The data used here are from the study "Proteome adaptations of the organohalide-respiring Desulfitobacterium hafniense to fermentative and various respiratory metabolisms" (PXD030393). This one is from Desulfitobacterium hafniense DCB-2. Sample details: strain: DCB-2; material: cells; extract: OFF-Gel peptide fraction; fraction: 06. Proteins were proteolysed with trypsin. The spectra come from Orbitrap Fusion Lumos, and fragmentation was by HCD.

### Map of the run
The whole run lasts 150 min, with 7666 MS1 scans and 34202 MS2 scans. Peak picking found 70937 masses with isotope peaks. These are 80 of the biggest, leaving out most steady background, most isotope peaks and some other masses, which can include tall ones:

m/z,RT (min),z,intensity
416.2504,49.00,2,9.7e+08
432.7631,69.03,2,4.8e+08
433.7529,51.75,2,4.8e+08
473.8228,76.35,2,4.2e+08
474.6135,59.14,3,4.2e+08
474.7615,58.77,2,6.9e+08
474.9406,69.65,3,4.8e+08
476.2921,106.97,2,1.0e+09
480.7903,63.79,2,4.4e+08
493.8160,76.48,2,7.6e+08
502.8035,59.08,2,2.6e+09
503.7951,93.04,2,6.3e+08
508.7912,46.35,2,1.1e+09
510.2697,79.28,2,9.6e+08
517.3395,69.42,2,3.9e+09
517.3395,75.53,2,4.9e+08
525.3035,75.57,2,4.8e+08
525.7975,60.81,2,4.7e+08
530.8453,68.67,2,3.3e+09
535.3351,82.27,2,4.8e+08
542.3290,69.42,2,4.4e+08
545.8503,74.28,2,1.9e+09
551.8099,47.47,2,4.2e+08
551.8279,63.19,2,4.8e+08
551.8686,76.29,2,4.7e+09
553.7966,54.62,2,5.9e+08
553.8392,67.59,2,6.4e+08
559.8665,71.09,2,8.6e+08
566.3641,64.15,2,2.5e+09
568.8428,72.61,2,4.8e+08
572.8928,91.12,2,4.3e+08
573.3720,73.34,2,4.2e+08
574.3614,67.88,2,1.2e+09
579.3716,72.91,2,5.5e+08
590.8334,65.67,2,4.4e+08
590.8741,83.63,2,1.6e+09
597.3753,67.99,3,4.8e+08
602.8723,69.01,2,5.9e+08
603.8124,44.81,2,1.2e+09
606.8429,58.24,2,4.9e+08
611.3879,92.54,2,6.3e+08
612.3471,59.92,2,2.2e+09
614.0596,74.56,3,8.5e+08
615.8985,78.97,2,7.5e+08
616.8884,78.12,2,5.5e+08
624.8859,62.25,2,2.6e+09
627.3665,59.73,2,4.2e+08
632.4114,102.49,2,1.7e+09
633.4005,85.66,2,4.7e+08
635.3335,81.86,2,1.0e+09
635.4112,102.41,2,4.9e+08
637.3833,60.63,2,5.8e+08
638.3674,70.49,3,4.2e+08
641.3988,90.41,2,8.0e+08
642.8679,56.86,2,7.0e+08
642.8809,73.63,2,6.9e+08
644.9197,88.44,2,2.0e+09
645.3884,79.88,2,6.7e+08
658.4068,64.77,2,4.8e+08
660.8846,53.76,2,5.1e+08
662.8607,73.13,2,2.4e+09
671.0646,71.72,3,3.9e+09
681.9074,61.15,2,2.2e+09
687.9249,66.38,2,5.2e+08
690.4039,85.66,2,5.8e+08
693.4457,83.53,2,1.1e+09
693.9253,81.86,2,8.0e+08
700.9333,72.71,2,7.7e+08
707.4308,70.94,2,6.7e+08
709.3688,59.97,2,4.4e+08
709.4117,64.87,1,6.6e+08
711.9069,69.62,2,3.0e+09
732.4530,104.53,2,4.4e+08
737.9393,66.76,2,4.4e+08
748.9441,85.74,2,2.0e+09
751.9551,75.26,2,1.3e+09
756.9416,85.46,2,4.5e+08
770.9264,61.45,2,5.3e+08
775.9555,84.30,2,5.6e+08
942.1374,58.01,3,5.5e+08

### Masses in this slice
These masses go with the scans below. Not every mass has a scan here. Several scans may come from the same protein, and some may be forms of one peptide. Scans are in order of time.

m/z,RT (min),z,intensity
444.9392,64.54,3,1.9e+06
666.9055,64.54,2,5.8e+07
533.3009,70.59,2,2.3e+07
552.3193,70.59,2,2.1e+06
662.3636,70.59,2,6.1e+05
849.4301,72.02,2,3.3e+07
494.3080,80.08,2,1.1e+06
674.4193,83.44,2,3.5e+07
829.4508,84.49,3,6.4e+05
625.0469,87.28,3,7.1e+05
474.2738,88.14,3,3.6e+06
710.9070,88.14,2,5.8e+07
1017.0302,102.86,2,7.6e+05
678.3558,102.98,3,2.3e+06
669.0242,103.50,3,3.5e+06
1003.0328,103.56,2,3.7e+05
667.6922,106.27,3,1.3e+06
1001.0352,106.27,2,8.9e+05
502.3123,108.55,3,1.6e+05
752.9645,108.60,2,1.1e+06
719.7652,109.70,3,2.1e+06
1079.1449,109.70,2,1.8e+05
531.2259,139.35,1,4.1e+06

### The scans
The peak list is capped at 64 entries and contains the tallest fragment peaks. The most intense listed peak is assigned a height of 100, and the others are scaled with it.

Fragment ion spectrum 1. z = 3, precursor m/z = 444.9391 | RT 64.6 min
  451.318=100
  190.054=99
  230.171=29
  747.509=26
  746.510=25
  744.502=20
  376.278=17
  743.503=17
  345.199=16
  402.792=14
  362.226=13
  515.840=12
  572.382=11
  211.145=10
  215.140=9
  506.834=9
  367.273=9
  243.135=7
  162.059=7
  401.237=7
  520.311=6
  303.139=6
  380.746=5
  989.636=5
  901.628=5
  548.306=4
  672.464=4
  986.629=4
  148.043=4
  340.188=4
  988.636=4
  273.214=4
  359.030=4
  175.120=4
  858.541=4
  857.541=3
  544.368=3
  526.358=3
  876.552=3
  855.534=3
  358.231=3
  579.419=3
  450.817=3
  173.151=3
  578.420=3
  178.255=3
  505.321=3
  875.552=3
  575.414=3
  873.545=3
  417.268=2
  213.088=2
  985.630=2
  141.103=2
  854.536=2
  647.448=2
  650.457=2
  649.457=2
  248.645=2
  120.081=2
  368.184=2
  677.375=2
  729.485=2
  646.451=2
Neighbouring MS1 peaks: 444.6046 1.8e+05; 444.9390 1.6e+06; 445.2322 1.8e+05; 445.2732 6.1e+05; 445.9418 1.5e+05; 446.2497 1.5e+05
Marked peaks:
a1	162.059
b1	190.054
IE-CO internal	215.140
whole tag	230.171
IE internal	243.135
b2	303.139
IEP internal	340.188
y2(2+)	367.273
b3-CH4SO	368.184
y1	376.278
y3(2+)	402.792
y4(2+)	451.318
y5-H2O(2+)	506.834
y5(2+)	515.840
PAK(tmt) internal	526.358
y6(2+)	572.382
y4	901.628
Top hit: (ac)-M(ox)IEPAK(tmt)K(tmt)
Probability: 99%
Alternative assignments: -

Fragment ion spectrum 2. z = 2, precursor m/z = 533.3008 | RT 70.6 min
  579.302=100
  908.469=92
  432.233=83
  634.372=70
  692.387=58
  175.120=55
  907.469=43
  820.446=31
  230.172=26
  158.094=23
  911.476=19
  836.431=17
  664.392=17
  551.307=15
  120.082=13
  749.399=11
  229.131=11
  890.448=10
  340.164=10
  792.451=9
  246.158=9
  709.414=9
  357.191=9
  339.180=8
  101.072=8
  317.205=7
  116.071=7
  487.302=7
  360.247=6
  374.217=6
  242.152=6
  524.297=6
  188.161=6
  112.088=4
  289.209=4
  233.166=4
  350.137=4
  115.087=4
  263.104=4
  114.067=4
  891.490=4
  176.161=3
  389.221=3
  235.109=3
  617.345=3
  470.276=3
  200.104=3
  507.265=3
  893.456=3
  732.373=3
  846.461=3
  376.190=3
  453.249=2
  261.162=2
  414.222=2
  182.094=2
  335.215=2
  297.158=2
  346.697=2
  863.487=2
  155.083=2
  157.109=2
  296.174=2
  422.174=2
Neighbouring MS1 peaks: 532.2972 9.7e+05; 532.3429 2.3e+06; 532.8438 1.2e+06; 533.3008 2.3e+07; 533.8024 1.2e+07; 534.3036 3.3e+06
Marked peaks:
immonium Q	101.072
immonium R-NH3	112.088
immonium F	120.082
y1-H2O	157.109
y1-NH3	158.094
y1	175.120
QA internal	200.104
y2-NH3	229.131
whole tag	230.172
FL-CO internal	233.166
DF-CO internal	235.109
LQ internal	242.152
y2	246.158
FL internal	261.162
DF internal	263.104
a1	289.209
b1	317.205
y3-NH3	357.191
y3	374.217
DFL internal	376.190
FLQ internal	389.221
b2-H2O	414.222
b2	432.233
y4-NH3	470.276
y4	487.302
p-H2O(2+)	524.297
a3	551.307
b3	579.302
y5-NH3	617.345
y5	634.372
a4	664.392
b4	692.387
y6-NH3	732.373
y6	749.399
a5	792.451
b5	820.446
a6	863.487
b6	891.490
Top hit: (tmt)-SDFLQAR
Probability: 99%
Alternative assignments: -

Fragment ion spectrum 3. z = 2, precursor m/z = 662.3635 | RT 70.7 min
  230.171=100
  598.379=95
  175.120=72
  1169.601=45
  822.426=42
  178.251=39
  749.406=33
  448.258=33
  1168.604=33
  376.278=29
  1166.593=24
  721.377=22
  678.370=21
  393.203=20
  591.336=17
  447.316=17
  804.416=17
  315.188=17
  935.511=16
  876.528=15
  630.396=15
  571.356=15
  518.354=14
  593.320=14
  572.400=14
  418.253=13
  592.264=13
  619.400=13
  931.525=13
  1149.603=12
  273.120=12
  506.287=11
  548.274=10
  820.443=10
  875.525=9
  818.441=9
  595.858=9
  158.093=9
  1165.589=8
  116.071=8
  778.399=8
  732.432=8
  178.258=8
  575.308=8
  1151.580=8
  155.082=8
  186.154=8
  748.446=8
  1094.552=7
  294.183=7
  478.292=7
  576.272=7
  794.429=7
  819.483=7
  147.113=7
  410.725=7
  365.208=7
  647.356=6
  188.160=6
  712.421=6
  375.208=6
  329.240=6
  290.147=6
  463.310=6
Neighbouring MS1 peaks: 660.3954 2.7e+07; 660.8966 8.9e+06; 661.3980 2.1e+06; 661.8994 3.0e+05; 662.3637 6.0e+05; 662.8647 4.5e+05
Marked peaks:
y1-NH3	158.093
y1	175.120
whole tag	230.171
y2-NH3	273.120
y2	290.147
a1	365.208
b1	393.203
a2	478.292
b2	506.287
b3-H2O	575.308
b3	593.320
b4	721.377
a5	794.429
b5-H2O	804.416
y7	818.441
b5	822.426
y8	931.525
b6	935.511
b8	1149.603
Top hit: (tmt)-M(diox)LSQTIVDR
Probability: 90%
Alternative assignments: -

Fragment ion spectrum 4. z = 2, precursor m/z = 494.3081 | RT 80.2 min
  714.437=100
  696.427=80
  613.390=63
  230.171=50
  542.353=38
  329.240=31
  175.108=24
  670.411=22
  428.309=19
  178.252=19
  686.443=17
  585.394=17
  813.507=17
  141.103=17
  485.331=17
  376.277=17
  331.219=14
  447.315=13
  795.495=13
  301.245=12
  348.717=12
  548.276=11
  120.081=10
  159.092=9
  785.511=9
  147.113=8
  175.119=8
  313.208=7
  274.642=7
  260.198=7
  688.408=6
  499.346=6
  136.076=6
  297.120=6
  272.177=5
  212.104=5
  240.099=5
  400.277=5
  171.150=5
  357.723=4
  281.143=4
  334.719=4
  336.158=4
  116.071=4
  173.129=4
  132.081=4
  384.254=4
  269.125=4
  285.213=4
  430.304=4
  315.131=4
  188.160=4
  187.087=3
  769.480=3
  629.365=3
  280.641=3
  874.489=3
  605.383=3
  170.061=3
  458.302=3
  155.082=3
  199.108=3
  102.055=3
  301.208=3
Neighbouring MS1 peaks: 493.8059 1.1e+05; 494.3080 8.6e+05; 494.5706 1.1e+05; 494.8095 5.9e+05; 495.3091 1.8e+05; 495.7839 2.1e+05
Marked peaks:
y2	175.108
whole tag	230.171
a1	301.245
b1	329.240
b2	428.309
b3	485.331
b4	542.353
a5	585.394
b5	613.390
a6	686.443
b6-H2O	696.427
b6	714.437
a7	785.511
b7-H2O	795.495
b7	813.507
Top hit: (tmt)-VVGGATVVG
Probability: 99%
Alternative assignments: -

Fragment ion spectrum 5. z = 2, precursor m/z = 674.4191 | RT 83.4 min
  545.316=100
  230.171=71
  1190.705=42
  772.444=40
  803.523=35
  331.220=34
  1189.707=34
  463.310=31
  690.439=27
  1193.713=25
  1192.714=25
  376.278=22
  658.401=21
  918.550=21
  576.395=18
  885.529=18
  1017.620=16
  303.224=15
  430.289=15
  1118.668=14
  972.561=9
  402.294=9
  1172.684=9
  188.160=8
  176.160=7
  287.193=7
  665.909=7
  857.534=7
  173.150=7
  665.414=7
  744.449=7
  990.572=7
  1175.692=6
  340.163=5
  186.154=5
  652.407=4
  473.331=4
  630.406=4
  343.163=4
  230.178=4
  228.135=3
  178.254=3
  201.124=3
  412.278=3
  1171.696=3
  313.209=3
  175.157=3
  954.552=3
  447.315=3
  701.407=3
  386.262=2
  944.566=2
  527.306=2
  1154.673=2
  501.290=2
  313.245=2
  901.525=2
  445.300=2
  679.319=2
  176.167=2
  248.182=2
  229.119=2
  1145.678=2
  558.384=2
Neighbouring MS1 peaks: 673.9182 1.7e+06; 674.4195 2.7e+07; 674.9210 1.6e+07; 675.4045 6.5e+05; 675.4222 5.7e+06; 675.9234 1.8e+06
Marked peaks:
LS internal	201.124
IN internal	228.135
DI internal	229.119
whole tag	230.171
a1	303.224
b1	331.220
DIN internal	343.163
y1	376.278
a2	402.294
b2-H2O	412.278
b2	430.289
y2-H2O	445.300
y2	463.310
b3-H2O	527.306
b3	545.316
y3-H2O	558.384
y3	576.395
a4	630.406
b4	658.401
p-H2O(2+)	665.414
p-NH3(2+)	665.909
y4	690.439
a5	744.449
b5	772.444
y5	803.523
a6	857.534
b6	885.529
y6-NH3	901.525
y6	918.550
a7	944.566
b7-H2O	954.552
b7	972.561
y7	1017.620
Top hit: (tmt)-TVDINLSK(tmt)
Probability: 99%
Alternative assignments: -

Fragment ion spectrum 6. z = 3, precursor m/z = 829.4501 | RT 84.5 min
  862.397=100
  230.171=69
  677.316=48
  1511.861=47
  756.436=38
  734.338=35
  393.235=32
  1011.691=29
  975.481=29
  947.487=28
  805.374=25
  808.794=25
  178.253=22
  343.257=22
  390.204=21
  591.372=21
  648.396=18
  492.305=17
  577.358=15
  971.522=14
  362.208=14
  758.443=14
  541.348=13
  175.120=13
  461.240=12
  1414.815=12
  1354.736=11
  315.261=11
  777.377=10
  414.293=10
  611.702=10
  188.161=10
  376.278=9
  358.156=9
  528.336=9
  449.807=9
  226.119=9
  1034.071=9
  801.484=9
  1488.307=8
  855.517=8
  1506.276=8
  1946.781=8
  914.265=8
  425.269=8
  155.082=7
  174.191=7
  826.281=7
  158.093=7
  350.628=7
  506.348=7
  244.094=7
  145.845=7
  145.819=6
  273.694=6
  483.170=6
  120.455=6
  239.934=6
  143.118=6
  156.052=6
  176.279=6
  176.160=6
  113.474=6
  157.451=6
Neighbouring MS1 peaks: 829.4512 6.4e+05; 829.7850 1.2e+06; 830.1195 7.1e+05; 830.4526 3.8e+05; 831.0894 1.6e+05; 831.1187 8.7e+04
Marked peaks:
PG internal	155.082
y1-NH3	158.093
y1	175.120
PGA internal	226.119
whole tag	230.171
DGA internal	244.094
a1	362.208
b1	390.204
y6(2+)	449.807
b2	461.240
y7(2+)	506.348
y5	541.348
b4	677.316
b5	734.338
y12(2+)	756.436
a6	777.377
b6	805.374
b7	862.397
a8	947.487
b8	975.481
y7	1011.691
y11	1414.815
y12	1511.861
Top hit: (tmt)-C(cam)ATDGAGIPGAC(cam)DIK(tmt)PIGVR
Probability: 99%
Alternative assignments: -

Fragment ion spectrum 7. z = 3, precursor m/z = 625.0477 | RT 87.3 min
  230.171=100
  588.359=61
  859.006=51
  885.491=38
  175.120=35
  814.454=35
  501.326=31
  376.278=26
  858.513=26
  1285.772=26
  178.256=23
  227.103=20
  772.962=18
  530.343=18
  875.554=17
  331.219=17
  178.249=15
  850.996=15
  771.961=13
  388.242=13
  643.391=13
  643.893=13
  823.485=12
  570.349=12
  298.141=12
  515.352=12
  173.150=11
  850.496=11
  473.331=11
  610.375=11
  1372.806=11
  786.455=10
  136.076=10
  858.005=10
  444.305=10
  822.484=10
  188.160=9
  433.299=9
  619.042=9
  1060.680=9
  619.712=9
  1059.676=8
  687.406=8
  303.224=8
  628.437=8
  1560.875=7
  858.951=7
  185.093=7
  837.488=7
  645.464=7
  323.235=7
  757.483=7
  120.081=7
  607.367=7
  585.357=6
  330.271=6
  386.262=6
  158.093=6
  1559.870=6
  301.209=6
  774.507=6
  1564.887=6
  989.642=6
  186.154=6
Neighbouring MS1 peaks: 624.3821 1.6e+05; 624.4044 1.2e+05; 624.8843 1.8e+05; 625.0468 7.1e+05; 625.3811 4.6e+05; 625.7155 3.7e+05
Marked peaks:
y1-NH3	158.093
y1	175.120
SP internal	185.093
PE internal	227.103
whole tag	230.171
PEA internal	298.141
a1	303.224
y3(2+)	323.235
b1	331.219
b2	388.242
a3	473.331
b3	501.326
y2-NH3	515.352
y7(2+)	530.343
b4-H2O	570.349
b4	588.359
p-H2O(3+)	619.042
y3-NH3	628.437
y9(2+)	643.391
y9(2+)+i	643.893
y3	645.464
y4-NH3	757.483
y12(2+)	771.961
y4	774.507
a6	786.455
b6	814.454
y5	875.554
b7	885.491
y7	1059.676
y7+i	1060.680
y9	1285.772
y10	1372.806
Top hit: (tmt)-TGLSPEAITELK(tmt)R
Probability: 99%
Alternative assignments: -

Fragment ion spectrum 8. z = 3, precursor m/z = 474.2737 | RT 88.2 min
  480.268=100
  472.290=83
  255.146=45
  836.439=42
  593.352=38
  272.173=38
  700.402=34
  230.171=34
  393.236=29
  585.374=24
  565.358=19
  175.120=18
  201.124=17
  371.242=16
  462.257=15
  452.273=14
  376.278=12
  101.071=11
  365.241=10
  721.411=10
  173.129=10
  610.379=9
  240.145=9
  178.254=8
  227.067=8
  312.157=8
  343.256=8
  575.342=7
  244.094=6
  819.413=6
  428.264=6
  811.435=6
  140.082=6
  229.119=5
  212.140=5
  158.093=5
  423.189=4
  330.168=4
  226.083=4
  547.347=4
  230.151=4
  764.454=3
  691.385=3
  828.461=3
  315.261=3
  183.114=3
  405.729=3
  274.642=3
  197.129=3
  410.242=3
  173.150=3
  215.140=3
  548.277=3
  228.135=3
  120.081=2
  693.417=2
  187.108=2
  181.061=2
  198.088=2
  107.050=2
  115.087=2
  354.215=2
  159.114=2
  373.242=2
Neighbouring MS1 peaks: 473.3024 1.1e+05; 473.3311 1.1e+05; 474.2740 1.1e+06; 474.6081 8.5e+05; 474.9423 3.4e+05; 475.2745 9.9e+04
Marked peaks:
immonium Q	101.071
y1-NH3	158.093
SI-CO internal	173.129
y1	175.120
SI-H2O internal	183.114
VP internal	197.129
SI internal	201.124
IT internal	215.140
y4-NH3(2+)	228.135
DI internal	229.119
whole tag	230.171
QD internal	244.094
y2-NH3	255.146
y2	272.173
DIT-H2O internal	312.157
DIT internal	330.168
y3-NH3	354.215
a1	365.241
y3	371.242
b1	393.236
y7-H2O(2+)	405.729
a2	452.273
b2-H2O	462.257
y4	472.290
b2	480.268
a3	565.358
b3-H2O	575.342
y5	585.374
b3	593.352
a4	693.417
y6	700.402
b4	721.411
y7-NH3	811.435
b5-NH3	819.413
y7	828.461
b5	836.439
Top hit: (tmt)-YSIQDITVPR
Probability: 99%
Alternative assignments: -

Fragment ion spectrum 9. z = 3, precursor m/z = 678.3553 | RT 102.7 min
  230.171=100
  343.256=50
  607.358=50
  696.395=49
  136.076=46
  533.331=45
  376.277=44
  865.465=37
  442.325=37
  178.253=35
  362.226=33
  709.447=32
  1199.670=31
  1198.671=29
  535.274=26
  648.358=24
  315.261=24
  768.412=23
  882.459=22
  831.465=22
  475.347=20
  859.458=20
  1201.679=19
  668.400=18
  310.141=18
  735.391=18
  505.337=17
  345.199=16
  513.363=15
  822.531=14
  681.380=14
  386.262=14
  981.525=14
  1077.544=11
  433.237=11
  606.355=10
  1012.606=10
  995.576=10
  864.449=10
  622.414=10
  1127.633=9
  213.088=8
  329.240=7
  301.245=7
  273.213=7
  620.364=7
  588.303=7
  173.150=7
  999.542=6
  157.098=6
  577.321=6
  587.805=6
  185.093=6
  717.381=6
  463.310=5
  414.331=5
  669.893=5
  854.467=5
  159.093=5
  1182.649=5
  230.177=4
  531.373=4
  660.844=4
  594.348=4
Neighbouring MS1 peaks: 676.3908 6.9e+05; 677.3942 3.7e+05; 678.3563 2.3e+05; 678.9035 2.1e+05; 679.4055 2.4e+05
Marked peaks:
immonium Y	136.076
immonium W	159.093
whole tag	230.171
a1	301.245
PPD internal	310.141
b1	329.240
y1	376.277
b2	386.262
y5(2+)	433.237
a3	505.337
b3	533.331
y2-NH3	577.321
y8(2+)	587.805
y8(2+)+i	588.303
y2	594.348
a4	668.400
y3	681.380
b4	696.395
y4	768.412
a5	831.465
b5	859.458
y5	865.465
y7	1077.544
Top hit: (tmt)-VGFYYPPDPSSW(diox)K(tmt)
Probability: 90%
Alternative assignments: -

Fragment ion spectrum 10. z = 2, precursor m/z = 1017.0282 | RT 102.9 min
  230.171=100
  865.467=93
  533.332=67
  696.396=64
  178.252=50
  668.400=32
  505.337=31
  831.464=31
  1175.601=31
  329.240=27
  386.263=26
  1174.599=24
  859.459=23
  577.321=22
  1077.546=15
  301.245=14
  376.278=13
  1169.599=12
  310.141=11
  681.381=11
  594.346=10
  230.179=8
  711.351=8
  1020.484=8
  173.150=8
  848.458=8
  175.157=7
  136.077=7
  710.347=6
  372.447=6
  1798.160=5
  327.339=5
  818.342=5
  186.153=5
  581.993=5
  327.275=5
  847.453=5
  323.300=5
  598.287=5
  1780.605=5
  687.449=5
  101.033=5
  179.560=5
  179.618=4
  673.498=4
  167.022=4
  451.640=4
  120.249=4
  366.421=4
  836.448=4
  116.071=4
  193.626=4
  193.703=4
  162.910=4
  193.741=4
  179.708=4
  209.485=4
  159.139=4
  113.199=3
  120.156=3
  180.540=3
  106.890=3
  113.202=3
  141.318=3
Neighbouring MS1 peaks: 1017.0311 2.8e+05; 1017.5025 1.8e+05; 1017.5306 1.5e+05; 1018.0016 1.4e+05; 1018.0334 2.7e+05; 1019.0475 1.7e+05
Same neutral mass as scan 9, in a different charge state and at about the same time. Shared peaks include that scan's b3, b4, b5, y1, y2, y3, y5 and y7.
Marked peaks:
immonium Y	136.077
whole tag	230.171
a1	301.245
PPD internal	310.141
b1	329.240
y1	376.278
b2	386.263
a3	505.337
b3	533.332
y2-NH3	577.321
y2	594.346
a4	668.400
y3	681.381
b4	696.396
a5	831.464
y5-H2O	847.453
b5	859.459
y5	865.467
y7	1077.546
y8	1174.599
y8+i	1175.601
Top hit: (tmt)-VGFYYPPDPSSW(diox)K(tmt)
Probability: 90%
Alternative assignments: -

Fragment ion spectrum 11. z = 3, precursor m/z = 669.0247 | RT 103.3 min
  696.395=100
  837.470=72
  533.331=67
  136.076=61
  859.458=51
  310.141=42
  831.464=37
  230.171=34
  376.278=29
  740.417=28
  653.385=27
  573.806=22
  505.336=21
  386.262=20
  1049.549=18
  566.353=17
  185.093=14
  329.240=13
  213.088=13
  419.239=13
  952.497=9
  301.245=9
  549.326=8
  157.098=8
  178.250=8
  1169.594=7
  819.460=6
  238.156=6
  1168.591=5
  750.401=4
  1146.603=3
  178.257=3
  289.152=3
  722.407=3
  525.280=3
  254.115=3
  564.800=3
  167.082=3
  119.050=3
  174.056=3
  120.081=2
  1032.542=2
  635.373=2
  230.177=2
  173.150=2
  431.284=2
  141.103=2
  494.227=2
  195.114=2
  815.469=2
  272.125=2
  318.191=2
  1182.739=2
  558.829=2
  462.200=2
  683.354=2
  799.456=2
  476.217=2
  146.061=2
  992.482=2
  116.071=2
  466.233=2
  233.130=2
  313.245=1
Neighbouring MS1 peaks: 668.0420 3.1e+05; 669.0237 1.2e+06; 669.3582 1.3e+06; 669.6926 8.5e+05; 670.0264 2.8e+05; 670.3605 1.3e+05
Compared with scan 10, this peptide measures about 27.99 Da lighter. Recurring here: scan 10's b1, b2, b3, b4, b5 and y1. Moved by the same mass: that scan's y2 to 566.353, y3 to 653.385, y5 to 837.470, y7 to 1049.549, y8 to 1146.603.
Marked peaks:
immonium F	120.081
immonium Y	136.076
PS-CO internal	157.098
PS-H2O internal	167.082
PS internal	185.093
PP internal	195.114
PD internal	213.088
whole tag	230.171
PSS-H2O internal	254.115
PSS internal	272.125
a1	301.245
PPD internal	310.141
y3-H2O(2+)	318.191
b1	329.240
y1	376.278
b2	386.262
y5(2+)	419.239
PSSW(kyn) internal	462.200
PPDPS internal	494.227
a3	505.336
y7(2+)	525.280
b3	533.331
y2-NH3	549.326
y8-H2O(2+)	564.800
y2	566.353
y8(2+)	573.806
y3-H2O	635.373
y3	653.385
b4	696.395
y4-H2O	722.407
y4	740.417
y5-H2O	819.460
a5	831.464
y5	837.470
b5	859.458
y6	952.497
y7	1049.549
y8	1146.603
b8	1168.591
b8+i	1169.594
Top hit: (tmt)-VGFYYPPDPSSW(kyn)K(tmt)
Probability: 90%
Alternative assignments: -

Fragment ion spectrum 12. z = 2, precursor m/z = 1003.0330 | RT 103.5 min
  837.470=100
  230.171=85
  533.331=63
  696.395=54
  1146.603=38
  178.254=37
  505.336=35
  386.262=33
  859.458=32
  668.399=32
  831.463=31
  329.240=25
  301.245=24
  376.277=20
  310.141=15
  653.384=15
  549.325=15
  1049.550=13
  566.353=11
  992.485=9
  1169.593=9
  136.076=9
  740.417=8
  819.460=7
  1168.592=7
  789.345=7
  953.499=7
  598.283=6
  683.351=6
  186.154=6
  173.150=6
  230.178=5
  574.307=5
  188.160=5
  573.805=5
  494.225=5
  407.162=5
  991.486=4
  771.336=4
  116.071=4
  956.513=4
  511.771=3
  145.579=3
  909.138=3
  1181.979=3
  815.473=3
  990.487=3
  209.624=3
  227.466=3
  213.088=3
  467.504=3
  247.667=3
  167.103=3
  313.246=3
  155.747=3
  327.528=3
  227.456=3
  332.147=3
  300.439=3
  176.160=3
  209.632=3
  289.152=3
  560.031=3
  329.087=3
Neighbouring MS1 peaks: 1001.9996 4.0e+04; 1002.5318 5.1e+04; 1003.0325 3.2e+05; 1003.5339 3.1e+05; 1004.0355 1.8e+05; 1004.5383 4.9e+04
The same neutral mass as scan 11, at another charge and at about the same time. Recurring here: that scan's y1, y2, y3, y4, y5, y7, y8 and y8(2+).
Marked peaks:
immonium Y	136.076
PD internal	213.088
whole tag	230.171
a1	301.245
PPD internal	310.141
b1	329.240
y1	376.277
b2	386.262
PPDPS internal	494.225
a3	505.336
b3	533.331
y2-NH3	549.325
y2	566.353
y8(2+)	573.805
y8(2+)+i	574.307
y3	653.384
a4	668.399
b4	696.395
y4	740.417
y5-H2O	819.460
a5	831.463
y5	837.470
b5	859.458
b6	956.513
y7	1049.550
y8	1146.603
b8	1168.592
b8+i	1169.593
Top hit: (tmt)-VGFYYPPDPSSW(kyn)K(tmt)
Probability: 90%
Alternative assignments: -

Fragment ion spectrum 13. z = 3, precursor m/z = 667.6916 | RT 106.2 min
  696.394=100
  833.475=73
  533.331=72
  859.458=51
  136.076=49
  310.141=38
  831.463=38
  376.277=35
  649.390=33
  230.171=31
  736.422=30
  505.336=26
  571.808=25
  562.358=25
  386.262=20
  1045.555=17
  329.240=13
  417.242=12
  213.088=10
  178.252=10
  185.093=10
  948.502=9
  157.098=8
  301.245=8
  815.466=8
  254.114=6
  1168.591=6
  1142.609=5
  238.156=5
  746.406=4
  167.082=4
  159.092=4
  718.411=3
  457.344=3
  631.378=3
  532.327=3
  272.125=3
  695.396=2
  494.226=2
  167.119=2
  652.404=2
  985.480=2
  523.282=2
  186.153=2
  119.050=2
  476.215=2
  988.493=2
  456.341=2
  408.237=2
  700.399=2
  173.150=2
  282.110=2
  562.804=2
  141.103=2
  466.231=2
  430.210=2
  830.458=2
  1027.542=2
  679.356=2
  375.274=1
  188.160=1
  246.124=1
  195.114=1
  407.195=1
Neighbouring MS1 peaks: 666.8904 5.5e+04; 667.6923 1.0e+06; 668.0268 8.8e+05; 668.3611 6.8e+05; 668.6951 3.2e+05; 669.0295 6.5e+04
Against scan 12, the neutral mass is about 4.00 Da lighter. Shared peaks include that scan's b1, b2, b3, b4, b5, b8 and y1. Moved by the same mass: scan 12's y2 to 562.358, y3 to 649.390, y4 to 736.422, y5 to 833.475, y7 to 1045.555.
Marked peaks:
immonium Y	136.076
PS-CO internal	157.098
immonium W	159.092
PS-H2O internal	167.082
PP-CO internal	167.119
PS internal	185.093
PP internal	195.114
PD internal	213.088
whole tag	230.171
PSS-H2O internal	254.114
PSS internal	272.125
a1	301.245
PPD internal	310.141
b1	329.240
y1	376.277
b2	386.262
PPDP internal	407.195
y5-H2O(2+)	408.237
y5(2+)	417.242
PPDPS internal	494.226
a3	505.336
y7(2+)	523.282
b3	533.331
y2	562.358
y8-H2O(2+)	562.804
y8(2+)	571.808
y3-H2O	631.378
y3	649.390
b4	696.394
y4-H2O	718.411
y4	736.422
y5-H2O	815.466
a5	831.463
y5	833.475
b5	859.458
y6	948.502
y7-H2O	1027.542
y7	1045.555
y8	1142.609
b8	1168.591
Top hit: (tmt)-VGFYYPPDPSSWK(tmt)
Probability: 99%
Alternative assignments: -

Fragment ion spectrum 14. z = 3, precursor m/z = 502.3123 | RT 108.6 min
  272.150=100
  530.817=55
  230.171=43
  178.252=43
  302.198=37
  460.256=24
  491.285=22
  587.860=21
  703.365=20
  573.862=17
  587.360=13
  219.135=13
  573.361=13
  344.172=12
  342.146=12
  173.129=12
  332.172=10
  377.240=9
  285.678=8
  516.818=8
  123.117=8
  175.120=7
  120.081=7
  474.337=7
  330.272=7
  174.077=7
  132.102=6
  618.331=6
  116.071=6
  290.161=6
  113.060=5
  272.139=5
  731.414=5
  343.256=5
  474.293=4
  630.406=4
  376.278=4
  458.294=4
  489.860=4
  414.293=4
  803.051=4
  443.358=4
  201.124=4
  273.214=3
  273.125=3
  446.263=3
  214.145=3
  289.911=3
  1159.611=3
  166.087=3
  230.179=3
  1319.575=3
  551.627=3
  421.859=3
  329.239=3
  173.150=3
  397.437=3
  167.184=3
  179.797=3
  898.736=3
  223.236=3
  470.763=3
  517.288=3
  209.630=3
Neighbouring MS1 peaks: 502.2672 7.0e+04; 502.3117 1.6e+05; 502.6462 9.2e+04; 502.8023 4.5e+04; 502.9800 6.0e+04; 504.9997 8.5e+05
Marked peaks:
immonium F	120.081
y1	132.102
y2-H2O	201.124
y2	219.135
whole tag	230.171
b1	377.240
b2	491.285
b5(2+)	530.817
b6(2+)	587.360
b4	703.365
Top hit: (tmt)-FNPDK(tmt)IISI
Probability: 95%
Alternative assignments: -

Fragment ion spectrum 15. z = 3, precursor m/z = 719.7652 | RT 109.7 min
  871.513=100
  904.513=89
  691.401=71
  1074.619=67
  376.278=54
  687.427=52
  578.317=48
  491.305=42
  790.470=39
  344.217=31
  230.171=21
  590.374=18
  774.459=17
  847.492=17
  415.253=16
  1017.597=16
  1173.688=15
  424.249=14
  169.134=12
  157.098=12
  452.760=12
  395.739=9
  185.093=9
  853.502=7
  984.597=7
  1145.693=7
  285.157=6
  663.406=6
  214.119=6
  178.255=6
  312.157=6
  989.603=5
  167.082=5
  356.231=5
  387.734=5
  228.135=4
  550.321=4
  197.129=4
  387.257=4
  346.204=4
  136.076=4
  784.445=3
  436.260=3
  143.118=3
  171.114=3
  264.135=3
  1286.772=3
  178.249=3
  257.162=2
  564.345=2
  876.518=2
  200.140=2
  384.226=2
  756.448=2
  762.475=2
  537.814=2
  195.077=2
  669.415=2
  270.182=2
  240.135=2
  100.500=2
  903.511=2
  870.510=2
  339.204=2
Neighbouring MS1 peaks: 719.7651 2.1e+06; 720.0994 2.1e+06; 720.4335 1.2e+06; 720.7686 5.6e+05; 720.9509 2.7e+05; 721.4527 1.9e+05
Marked peaks:
immonium Y	136.076
GL-CO internal	143.118
VG internal	157.098
PS-H2O internal	167.082
PV-CO internal	169.134
GL internal	171.114
PS internal	185.093
PV internal	197.129
VGG internal	214.119
GGL internal	228.135
whole tag	230.171
IVG internal	270.182
GGLG internal	285.157
PVD internal	312.157
b1	344.217
y1	376.278
a2	387.257
y5(2+)	387.734
b2	415.253
y6(2+)	436.260
y2	491.305
a3	550.321
b3	578.317
y3	590.374
a4	663.406
y4-H2O	669.415
y4	687.427
b4	691.401
y5-H2O	756.448
a5	762.475
y5	774.459
b5	790.470
b6	847.492
y6-H2O	853.502
y6	871.513
a7	876.518
b7	904.513
y7	984.597
a8	989.603
b8	1017.597
b9	1074.619
a10	1145.693
b10	1173.688
b11	1286.772
Top hit: (tmt)-NAYIVGGLGVIPSPVDK(tmt)
Probability: 99%
Alternative assignments: -

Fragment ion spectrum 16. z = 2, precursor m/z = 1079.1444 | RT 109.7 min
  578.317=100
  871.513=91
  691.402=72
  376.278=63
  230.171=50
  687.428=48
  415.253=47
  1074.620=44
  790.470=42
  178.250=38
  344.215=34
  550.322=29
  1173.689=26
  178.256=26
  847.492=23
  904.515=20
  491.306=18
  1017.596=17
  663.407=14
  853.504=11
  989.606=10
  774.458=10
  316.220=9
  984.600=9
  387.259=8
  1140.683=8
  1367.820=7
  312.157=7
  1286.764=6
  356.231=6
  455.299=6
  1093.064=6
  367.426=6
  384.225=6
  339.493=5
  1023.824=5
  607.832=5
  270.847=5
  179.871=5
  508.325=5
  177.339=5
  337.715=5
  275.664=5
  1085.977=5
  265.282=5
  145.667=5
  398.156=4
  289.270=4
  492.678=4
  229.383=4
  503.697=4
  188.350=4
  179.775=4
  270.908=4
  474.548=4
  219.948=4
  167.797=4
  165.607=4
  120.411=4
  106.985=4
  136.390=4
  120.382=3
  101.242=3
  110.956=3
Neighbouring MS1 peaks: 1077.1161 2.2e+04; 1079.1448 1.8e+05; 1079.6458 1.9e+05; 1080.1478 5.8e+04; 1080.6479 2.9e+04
The same neutral mass as scan 15, at another charge and at about the same time. Shared peaks include scan 15's b10, b11, y1, y2, y4, y5, y6 and y7.
Marked peaks:
whole tag	230.171
PVD internal	312.157
a1	316.220
b1	344.215
y1	376.278
a2	387.259
b2	415.253
y2	491.306
a3	550.322
b3	578.317
a4	663.407
y4	687.428
b4	691.402
y5	774.458
b5	790.470
b6	847.492
y6-H2O	853.504
y6	871.513
b7	904.515
y7	984.600
a8	989.606
b8	1017.596
b9	1074.620
y9	1140.683
b10	1173.689
b11	1286.764
y12	1367.820
Top hit: (tmt)-NAYIVGGLGVIPSPVDK(tmt)
Probability: 99%
Alternative assignments: -

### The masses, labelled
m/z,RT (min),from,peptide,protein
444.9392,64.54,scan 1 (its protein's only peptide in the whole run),(ac)-M(ox)IEPAK(tmt)K(tmt),Alpha-ribazole transporter (B8FSB7) (rests on one peptide)
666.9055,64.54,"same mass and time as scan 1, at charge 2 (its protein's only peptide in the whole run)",(ac)-M(ox)IEPAK(tmt)K(tmt),Alpha-ribazole transporter (B8FSB7) (rests on one peptide)
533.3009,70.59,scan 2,(tmt)-SDFLQAR,Hydrogenase (NiFe) small subunit HydA (B8FWF7)
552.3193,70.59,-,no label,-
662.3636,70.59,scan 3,(tmt)-M(diox)LSQTIVDR,D-lactate dehydrogenase (Cytochrome) (B8FVI5)
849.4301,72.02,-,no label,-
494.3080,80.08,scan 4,(tmt)-VVGGATVVG,Hydrogenase (NiFe) small subunit HydA (B8FWF7)
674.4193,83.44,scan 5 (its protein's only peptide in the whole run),(tmt)-TVDINLSK(tmt),Prokaryotic membrane lipoprotein lipid attachment site profile (B8FYR9) (rests on one peptide)
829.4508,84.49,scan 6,(tmt)-C(cam)ATDGAGIPGAC(cam)DIK(tmt)PIGVR,Hydrogenase (NiFe) small subunit HydA (B8FWF7)
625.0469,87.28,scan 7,(tmt)-TGLSPEAITELK(tmt)R,Ig domain protein (B8FWI4)
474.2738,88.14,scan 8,(tmt)-YSIQDITVPR,D-lactate dehydrogenase (Cytochrome) (B8FVI5)
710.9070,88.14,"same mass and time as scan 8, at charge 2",(tmt)-YSIQDITVPR,D-lactate dehydrogenase (Cytochrome) (B8FVI5)
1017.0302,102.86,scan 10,(tmt)-VGFYYPPDPSSW(diox)K(tmt),D-lactate dehydrogenase (Cytochrome) (B8FVI5)
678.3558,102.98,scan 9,(tmt)-VGFYYPPDPSSW(diox)K(tmt),D-lactate dehydrogenase (Cytochrome) (B8FVI5)
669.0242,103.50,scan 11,(tmt)-VGFYYPPDPSSW(kyn)K(tmt),D-lactate dehydrogenase (Cytochrome) (B8FVI5)
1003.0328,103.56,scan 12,(tmt)-VGFYYPPDPSSW(kyn)K(tmt),D-lactate dehydrogenase (Cytochrome) (B8FVI5)
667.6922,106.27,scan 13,(tmt)-VGFYYPPDPSSWK(tmt),D-lactate dehydrogenase (Cytochrome) (B8FVI5)
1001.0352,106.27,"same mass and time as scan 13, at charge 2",(tmt)-VGFYYPPDPSSWK(tmt),D-lactate dehydrogenase (Cytochrome) (B8FVI5)
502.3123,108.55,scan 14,(tmt)-FNPDK(tmt)IISI,D-lactate dehydrogenase (Cytochrome) (B8FVI5)
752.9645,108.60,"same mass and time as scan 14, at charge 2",(tmt)-FNPDK(tmt)IISI,D-lactate dehydrogenase (Cytochrome) (B8FVI5)
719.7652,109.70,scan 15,(tmt)-NAYIVGGLGVIPSPVDK(tmt),Ig domain protein (B8FWI4)
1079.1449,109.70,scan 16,(tmt)-NAYIVGGLGVIPSPVDK(tmt),Ig domain protein (B8FWI4)
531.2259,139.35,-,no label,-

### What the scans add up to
- Scans 2, 4 and 6: 3 peptides of Hydrogenase (NiFe) small subunit HydA (Dhaf_2743, B8FWF7). These scans cover residues 4-10, 155-174 and 329-337 of its 362 residues.
- Scans 3, 8, 9, 10, 11, 12, 13 and 14: 4 peptides of D-lactate dehydrogenase (Cytochrome) (Dhaf_4382, B8FVI5). These scans cover residues 1-9, 124-136, 336-345 and 451-459 of its 459 residues.
- Scans 7, 15 and 16: 2 peptides of Ig domain protein (Dhaf_4481, B8FWI4). These scans cover residues 89-101 and 106-122 of its 637 residues.